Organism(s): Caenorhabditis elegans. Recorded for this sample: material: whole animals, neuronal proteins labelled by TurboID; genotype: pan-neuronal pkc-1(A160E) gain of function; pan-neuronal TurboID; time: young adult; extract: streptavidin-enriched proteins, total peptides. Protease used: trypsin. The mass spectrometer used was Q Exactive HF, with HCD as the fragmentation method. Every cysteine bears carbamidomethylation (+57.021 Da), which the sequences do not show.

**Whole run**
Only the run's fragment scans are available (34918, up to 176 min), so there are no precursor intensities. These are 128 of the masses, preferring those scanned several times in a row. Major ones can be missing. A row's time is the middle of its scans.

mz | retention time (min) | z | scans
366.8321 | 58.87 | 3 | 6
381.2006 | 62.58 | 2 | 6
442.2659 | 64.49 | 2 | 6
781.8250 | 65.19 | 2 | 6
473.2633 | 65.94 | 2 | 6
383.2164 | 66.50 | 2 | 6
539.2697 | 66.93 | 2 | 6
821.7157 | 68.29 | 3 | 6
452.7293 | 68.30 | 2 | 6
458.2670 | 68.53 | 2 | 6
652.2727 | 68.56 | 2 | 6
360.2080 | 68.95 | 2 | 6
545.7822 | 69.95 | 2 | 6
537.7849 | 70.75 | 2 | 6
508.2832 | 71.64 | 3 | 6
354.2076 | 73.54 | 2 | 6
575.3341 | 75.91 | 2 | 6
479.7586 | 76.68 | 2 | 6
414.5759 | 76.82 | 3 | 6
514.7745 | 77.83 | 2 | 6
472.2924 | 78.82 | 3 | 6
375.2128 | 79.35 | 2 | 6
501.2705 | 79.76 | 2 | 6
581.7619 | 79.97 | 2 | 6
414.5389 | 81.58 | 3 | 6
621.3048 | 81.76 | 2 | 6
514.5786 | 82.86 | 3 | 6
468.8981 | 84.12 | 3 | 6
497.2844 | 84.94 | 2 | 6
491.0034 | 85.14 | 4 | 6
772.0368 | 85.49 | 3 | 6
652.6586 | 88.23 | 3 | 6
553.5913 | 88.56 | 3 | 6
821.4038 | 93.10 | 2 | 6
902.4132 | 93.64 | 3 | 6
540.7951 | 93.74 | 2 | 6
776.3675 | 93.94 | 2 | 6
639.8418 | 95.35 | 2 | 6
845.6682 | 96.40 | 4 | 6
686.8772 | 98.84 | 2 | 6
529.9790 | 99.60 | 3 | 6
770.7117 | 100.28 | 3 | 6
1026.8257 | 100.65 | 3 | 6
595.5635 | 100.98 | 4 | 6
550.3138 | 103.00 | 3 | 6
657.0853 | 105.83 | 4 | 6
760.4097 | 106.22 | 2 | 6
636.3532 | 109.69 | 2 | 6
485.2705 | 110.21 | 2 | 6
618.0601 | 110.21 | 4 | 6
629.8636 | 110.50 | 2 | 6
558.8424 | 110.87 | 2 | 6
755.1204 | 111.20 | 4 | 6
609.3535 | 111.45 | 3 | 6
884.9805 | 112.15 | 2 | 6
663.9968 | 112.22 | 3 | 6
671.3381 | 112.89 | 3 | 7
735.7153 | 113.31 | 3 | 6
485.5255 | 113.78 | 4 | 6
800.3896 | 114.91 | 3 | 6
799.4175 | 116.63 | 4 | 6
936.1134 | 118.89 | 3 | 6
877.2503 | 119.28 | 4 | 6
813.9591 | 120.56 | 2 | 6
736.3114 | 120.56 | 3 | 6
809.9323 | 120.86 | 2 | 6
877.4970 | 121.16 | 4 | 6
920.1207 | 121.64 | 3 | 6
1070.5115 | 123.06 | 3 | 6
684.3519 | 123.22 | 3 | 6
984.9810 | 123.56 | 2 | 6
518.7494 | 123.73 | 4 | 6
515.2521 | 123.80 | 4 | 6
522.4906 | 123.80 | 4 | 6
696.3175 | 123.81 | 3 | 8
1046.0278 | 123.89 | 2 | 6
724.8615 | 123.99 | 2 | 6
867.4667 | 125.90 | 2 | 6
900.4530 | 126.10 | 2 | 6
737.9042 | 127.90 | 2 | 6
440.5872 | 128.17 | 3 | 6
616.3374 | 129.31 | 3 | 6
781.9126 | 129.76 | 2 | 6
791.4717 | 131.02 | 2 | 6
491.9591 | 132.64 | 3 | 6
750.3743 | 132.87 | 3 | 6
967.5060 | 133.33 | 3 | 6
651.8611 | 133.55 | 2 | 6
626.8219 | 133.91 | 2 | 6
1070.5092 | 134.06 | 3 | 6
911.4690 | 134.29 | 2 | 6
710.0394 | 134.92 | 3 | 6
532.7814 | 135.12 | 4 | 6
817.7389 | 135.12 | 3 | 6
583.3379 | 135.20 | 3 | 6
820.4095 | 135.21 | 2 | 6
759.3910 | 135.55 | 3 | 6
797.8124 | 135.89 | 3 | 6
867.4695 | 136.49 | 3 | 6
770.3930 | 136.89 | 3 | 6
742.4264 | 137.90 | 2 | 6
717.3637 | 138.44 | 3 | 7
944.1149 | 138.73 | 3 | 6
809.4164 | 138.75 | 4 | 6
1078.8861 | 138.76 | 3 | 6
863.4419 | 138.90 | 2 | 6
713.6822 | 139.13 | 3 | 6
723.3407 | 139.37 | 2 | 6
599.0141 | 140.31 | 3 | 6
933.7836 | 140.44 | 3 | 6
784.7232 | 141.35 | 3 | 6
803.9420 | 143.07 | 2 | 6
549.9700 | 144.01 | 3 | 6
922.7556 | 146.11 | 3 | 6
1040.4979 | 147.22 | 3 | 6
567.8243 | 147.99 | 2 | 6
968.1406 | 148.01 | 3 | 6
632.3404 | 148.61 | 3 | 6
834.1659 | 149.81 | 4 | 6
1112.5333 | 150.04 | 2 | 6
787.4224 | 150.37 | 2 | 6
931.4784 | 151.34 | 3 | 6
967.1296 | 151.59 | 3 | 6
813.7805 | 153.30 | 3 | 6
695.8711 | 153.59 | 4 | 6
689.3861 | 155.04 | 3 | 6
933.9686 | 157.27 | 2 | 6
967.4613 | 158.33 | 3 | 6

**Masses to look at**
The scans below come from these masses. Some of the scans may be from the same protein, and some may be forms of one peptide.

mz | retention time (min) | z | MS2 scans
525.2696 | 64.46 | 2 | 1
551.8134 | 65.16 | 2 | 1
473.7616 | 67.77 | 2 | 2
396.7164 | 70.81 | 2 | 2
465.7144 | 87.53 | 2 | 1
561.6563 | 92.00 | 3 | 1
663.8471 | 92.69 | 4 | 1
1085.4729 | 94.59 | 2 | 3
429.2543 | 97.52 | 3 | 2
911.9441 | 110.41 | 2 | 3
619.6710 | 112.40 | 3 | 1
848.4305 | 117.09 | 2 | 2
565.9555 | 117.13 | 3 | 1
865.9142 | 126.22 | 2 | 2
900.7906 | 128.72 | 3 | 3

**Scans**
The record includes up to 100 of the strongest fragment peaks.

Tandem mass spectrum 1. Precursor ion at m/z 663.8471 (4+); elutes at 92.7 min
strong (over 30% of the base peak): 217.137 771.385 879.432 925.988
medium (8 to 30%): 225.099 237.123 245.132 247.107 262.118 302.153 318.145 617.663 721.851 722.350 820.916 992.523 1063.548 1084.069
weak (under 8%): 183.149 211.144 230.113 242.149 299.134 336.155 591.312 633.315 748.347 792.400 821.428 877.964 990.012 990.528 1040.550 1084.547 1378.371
Leading candidate: MIGALSTQPLVVCTSGHRPVNSATR (90%)
From: Protein unc-33 (unc-33, Q01630)
Peak identities: 183.15 (int(PL-CO)), 211.14 (int(PL)), 217.14 (a2), 230.11 (int(TQ)), 242.15 (int(IGA)), 245.13 (b2), 302.15 (b3), 591.31 (y11^2), 617.66 (y17^3), 633.32 (y12-NH3^2), 721.85 (y13^2), 722.35 (y13^2 13C), 771.39 (y14^2), 820.92 (y15^2), 925.99 (y17^2), 990.01 (y18^2), 1040.55 (y19^2), 1084.07 (y20^2)

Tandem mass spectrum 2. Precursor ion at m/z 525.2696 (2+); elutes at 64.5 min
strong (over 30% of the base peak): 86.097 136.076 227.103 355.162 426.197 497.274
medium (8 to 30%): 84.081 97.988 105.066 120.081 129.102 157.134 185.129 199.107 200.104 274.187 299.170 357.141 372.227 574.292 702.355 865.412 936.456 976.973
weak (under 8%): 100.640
Leading candidate: IAYQNGEVR (90%)
From: Protein unc-33 (unc-33, Q01630)
Peak identities: 86.10 (imm. L/I), 136.08 (imm. Y), 157.13 (a2), 185.13 (b2), 274.19 (y2), 574.29 (y5), 702.36 (y6), 865.41 (y7), 936.46 (y8)

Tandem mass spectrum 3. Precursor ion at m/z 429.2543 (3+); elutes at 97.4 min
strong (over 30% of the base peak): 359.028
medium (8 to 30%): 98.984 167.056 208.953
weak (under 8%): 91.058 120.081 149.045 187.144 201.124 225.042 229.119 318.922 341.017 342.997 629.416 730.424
Leading candidate: IDITIQDALKR (60%); or anything else (40%)
From: Threonine--tRNA ligase, cytoplasmic (tars-1, P52709), if the peptide is right
Peak identities: 201.12 (a2), 229.12 (b2), 730.42 (y6)

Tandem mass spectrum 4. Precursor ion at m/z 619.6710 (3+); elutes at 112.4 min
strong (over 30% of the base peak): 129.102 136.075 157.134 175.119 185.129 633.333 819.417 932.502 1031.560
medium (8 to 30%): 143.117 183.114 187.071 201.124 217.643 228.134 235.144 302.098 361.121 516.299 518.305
Leading candidate: IAVGADADLVIWDASGKR (90%)
From: Protein unc-33 (unc-33, Q01630)
Peak identities: 157.13 (a2), 175.12 (y1), 185.13 (b2), 187.07 (int(AD)), 228.13 (int(AVG)), 302.10 (int(DAD)), 518.31 (y5), 633.33 (y6), 819.42 (y7), 932.50 (y8), 1031.56 (y9)

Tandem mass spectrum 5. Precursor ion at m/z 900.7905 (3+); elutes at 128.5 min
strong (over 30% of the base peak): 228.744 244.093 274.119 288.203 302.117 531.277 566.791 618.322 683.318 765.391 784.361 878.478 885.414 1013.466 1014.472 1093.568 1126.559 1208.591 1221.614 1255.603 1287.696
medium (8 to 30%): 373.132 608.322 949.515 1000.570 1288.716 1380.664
Leading candidate: ASGALAHAEIASAAVTADGSALFSQDLR (90%)
From: Protein unc-33 (unc-33, Q01630)
Peak identities: 244.09 (int(QD)), 288.20 (y2), 531.28 (b12-H2O^2), 566.79 (b13-H2O^2), 608.32 (b7), 618.32 (y5), 765.39 (y6), 878.48 (y7), 949.52 (y8), 1093.57 (y10), 1208.59 (y11), 1221.61 (b14), 1380.66 (y13)

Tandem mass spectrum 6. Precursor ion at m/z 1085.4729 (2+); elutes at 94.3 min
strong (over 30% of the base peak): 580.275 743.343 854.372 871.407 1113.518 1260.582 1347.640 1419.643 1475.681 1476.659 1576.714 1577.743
Leading candidate: SSSCTATGASFEIQYGTGSMK (90%)
From: Aspartic protease 3 (asp-3, P55956)
Peak identities: 580.28 (y6), 743.34 (y7), 854.37 (y8-NH3), 871.41 (y8), 1113.52 (y10), 1260.58 (y11), 1347.64 (y12), 1475.68 (y14), 1576.71 (y15)

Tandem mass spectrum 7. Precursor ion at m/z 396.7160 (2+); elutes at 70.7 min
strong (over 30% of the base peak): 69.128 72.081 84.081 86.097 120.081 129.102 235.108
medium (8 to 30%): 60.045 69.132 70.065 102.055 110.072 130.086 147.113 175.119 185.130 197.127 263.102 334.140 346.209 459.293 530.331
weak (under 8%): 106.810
Leading candidate: DFAIAQK (95%)
From: Protein unc-33 (unc-33, Q01630)
Peak identities: 84.08 (imm. K-NH3), 86.10 (imm. L/I), 120.08 (imm. F), 129.10 (y1-H2O), 130.09 (y1-NH3), 147.11 (y1), 185.13 (int(AI)), 235.11 (a2), 263.10 (b2), 334.14 (b3), 346.21 (y3), 459.29 (y4), 530.33 (y5)

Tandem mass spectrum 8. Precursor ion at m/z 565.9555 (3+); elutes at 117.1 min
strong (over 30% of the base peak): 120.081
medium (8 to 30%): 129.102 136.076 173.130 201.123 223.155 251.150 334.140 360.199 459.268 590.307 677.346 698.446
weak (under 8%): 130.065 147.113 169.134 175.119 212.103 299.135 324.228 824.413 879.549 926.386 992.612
Leading candidate: LSPNSPYLFSMVGQR (99%)
From: Protein unc-33 (unc-33, Q01630)
Peak identities: 120.08 (imm. F), 136.08 (imm. Y), 173.13 (a2), 175.12 (y1), 201.12 (b2), 212.10 (int(PN)), 299.14 (int(SPN)), 360.20 (y3), 459.27 (y4), 590.31 (y5), 677.35 (y6), 824.41 (y7)

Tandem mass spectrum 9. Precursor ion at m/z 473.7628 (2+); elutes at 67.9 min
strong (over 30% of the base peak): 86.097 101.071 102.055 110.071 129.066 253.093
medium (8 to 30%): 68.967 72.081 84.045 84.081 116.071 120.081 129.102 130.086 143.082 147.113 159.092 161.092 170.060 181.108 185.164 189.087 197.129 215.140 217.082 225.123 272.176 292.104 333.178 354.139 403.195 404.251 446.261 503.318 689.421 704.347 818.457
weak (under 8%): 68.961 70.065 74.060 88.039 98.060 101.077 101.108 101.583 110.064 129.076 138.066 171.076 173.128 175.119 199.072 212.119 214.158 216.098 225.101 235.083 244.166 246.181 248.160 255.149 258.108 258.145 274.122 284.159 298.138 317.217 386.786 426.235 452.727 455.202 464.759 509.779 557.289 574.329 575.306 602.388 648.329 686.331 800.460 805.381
Leading candidate: GAESVVSAVK (99%)
From: Protein unc-33 (unc-33, Q01630)
Peak identities: 72.08 (imm. V), 84.05 (imm. E-H2O), 84.08 (imm. K-NH3), 101.07 (a2), 101.11 (imm. K), 102.06 (imm. E), 129.07 (b2), 129.10 (y1-H2O), 130.09 (y1-NH3), 147.11 (y1), 246.18 (y2), 258.11 (b3), 258.15 (int(VSA)), 317.22 (y3), 404.25 (y4), 464.76 (prec-H2O^2), 503.32 (y5), 602.39 (y6), 689.42 (y7), 800.46 (y8-H2O), 818.46 (y8)

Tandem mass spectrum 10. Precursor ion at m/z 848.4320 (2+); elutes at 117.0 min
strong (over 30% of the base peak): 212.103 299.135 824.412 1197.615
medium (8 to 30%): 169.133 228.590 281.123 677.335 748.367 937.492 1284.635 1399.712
Leading candidate: LSPNSPYLFSMVGQR (90%)
From: Protein unc-33 (unc-33, Q01630)
Peak identities: 212.10 (int(PN)), 281.12 (int(SPN-H2O)), 299.14 (int(SPN)), 677.34 (y6), 748.37 (y13^2), 824.41 (y7), 937.49 (y8), 1197.62 (y10), 1284.64 (y11)

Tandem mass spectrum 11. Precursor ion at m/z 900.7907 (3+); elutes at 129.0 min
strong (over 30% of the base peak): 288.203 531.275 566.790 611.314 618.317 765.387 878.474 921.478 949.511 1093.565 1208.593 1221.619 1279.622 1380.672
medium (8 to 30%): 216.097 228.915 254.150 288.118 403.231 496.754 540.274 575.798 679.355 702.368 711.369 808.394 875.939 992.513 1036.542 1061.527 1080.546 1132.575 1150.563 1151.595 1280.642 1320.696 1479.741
Same precursor as scan 5. Recurring here: scan 5's y2, y5, y6, y7, y8, y10, y11 and y13.
Leading candidate: ASGALAHAEIASAAVTADGSALFSQDLR (99%)
From: Protein unc-33 (unc-33, Q01630)
Peak identities: 216.10 (b3), 288.12 (int(TAD)), 288.20 (y2), 403.23 (y3), 496.75 (b11^2), 531.28 (b12-H2O^2), 540.27 (b12^2), 566.79 (b13-H2O^2), 575.80 (b13^2), 611.31 (b14^2), 618.32 (y5), 679.36 (b8), 702.37 (b16-H2O^2), 711.37 (b16^2), 765.39 (y6), 808.39 (b9), 878.47 (y7), 921.48 (b10), 949.51 (y8), 992.51 (b11), 1036.54 (y9), 1061.53 (b12-H2O), 1093.57 (y10), 1132.58 (b13-H2O), 1150.56 (b13), 1208.59 (y11), 1221.62 (b14), 1279.62 (y12), 1320.70 (b15), 1380.67 (y13), 1479.74 (y14)

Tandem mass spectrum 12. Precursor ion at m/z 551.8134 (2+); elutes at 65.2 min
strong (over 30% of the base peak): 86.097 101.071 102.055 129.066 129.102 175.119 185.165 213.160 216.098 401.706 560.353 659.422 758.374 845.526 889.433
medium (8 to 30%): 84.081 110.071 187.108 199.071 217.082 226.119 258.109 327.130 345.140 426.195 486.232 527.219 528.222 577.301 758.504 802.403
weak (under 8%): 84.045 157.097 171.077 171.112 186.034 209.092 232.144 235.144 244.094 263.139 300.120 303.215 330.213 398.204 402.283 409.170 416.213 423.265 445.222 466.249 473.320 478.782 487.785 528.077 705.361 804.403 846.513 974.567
Against scan 9, the neutral mass is about 156.10 Da heavier. Shared peaks include that scan's b2 and b3. Moved by the same mass: scan 9's y1 to 303.22 (y2 here), y2 to 402.28 (y3 here), y3 to 473.32 (y4 here), y4 to 560.35 (y5 here), y5 to 659.42 (y6 here).
Leading candidate: GAESVVSAVKR (99%)
From: Protein unc-33 (unc-33, Q01630)
Peak identities: 84.05 (imm. E-H2O), 84.08 (imm. K-NH3), 101.07 (a2), 102.06 (imm. E), 129.07 (b2), 171.11 (int(AV)), 175.12 (y1), 187.11 (int(SV)), 199.07 (int(ES-H2O)), 217.08 (int(ES)), 258.11 (b3), 303.22 (y2), 327.13 (b4-H2O), 330.21 (y6^2), 345.14 (b4), 402.28 (y3), 423.27 (y8^2), 426.20 (b5-H2O), 473.32 (y4), 478.78 (y9-H2O^2), 487.79 (y9^2), 560.35 (y5), 659.42 (y6), 845.53 (y8), 974.57 (y9)

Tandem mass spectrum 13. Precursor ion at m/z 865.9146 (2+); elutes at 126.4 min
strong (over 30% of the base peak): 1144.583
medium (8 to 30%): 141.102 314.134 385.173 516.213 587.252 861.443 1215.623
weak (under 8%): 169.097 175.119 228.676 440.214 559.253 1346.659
Leading candidate: APTDMAPWPAFIEER (90%)
From: Threonine--tRNA ligase, cytoplasmic (tars-1, P52709)
Peak identities: 141.10 (a2), 169.10 (b2), 175.12 (y1), 314.13 (int(PTD)), 385.17 (b4), 516.21 (b5), 559.25 (a6), 587.25 (b6), 861.44 (y7), 1144.58 (y9), 1215.62 (y10), 1346.66 (y11)

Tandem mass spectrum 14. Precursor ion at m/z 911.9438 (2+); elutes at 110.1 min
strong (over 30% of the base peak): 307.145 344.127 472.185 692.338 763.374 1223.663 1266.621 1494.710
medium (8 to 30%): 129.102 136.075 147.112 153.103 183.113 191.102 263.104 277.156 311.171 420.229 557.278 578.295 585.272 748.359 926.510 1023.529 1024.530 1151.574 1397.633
Leading candidate: ISQPMDQIFANSAICK (99%)
From: Aspartic protease 3 (asp-3, P55956)
Peak identities: 129.10 (y1-H2O), 147.11 (y1), 183.11 (b2-H2O), 307.15 (y2), 311.17 (b3-H2O), 344.13 (int(PMD)), 420.23 (y3), 472.19 (int(QPMD)), 557.28 (b5), 578.30 (y5), 585.27 (int(PMDQI)), 692.34 (y6), 763.37 (y7), 1023.53 (y9), 1024.53 (y9 13C), 1151.57 (y10), 1266.62 (y11), 1397.63 (y12), 1494.71 (y13)

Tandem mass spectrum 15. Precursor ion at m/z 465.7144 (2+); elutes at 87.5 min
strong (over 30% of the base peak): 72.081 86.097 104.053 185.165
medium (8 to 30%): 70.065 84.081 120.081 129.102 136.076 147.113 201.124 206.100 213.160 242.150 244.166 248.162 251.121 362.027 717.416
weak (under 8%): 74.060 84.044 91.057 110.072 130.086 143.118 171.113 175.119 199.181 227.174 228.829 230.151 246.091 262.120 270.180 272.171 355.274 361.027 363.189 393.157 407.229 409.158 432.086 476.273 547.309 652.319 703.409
Leading candidate: MFNMYPK (95%)
From: Protein unc-33 (unc-33, Q01630)
Peak identities: 70.07 (imm. P), 84.08 (imm. K-NH3), 104.05 (imm. M), 120.08 (imm. F), 129.10 (y1-H2O), 130.09 (y1-NH3), 136.08 (imm. Y), 147.11 (y1), 244.17 (y2), 251.12 (a2), 393.16 (b3), 407.23 (y3), 652.32 (y5)

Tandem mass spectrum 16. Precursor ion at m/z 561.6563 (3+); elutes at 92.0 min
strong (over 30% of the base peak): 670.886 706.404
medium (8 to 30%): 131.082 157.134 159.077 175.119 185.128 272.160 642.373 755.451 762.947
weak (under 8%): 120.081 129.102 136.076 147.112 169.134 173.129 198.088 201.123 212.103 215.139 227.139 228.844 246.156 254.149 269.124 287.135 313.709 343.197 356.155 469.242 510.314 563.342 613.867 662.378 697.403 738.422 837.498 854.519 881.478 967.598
Leading candidate: SAIAGGTGTIVEVVRPR (99%)
From: Protein unc-33 (unc-33, Q01630)
Peak identities: 131.08 (a2), 157.13 (int(AI-CO)), 159.08 (b2), 175.12 (y1), 185.13 (int(AI)), 215.14 (int(TI)), 254.15 (b3-H2O), 272.16 (b3), 287.14 (int(AGGT)), 313.71 (y5^2), 343.20 (b4), 510.31 (y4-NH3), 563.34 (y10^2), 613.87 (y11^2), 642.37 (y12^2), 662.38 (y13-NH3^2), 670.89 (y13^2), 697.40 (b15-H2O^2), 706.40 (b15^2), 738.42 (y6-NH3), 755.45 (y6), 762.95 (y15^2), 837.50 (y7-NH3), 854.52 (y7), 967.60 (y8)

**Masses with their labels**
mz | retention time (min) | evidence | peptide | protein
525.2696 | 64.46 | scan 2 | IAYQNGEVR | unc-33
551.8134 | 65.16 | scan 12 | GAESVVSAVKR | unc-33
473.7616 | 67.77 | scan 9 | GAESVVSAVK | unc-33
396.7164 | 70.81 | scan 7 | DFAIAQK | unc-33
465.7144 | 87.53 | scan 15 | MFNMYPK | unc-33
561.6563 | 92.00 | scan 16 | SAIAGGTGTIVEVVRPR | unc-33
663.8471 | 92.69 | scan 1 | MIGALSTQPLVVCTSGHRPVNSATR | unc-33
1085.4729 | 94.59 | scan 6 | SSSCTATGASFEIQYGTGSMK | asp-3
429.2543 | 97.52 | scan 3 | IDITIQDALKR (uncertain) | tars-1, if the peptide is right
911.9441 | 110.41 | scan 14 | ISQPMDQIFANSAICK | asp-3
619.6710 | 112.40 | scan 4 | IAVGADADLVIWDASGKR | unc-33
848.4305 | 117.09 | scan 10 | LSPNSPYLFSMVGQR | unc-33
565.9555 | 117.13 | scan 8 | LSPNSPYLFSMVGQR | unc-33
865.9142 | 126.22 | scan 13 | APTDMAPWPAFIEER | tars-1
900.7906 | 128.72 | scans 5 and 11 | ASGALAHAEIASAAVTADGSALFSQDLR | unc-33

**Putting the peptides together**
- Scans 1, 2, 4, 5, 7, 8, 9, 10, 11, 12, 15 and 16: 10 peptides of Protein unc-33 (unc-33, Q01630). These scans cover residues 408-435, 575-602, 621-645, 650-656, 694-700, 704-721, 755-763 and 774-788 of its 854 residues.
- Scans 6 and 14: 2 peptides of Aspartic protease 3 (asp-3, P55956). These scans cover residues 118-138 and 194-209 of its 398 residues.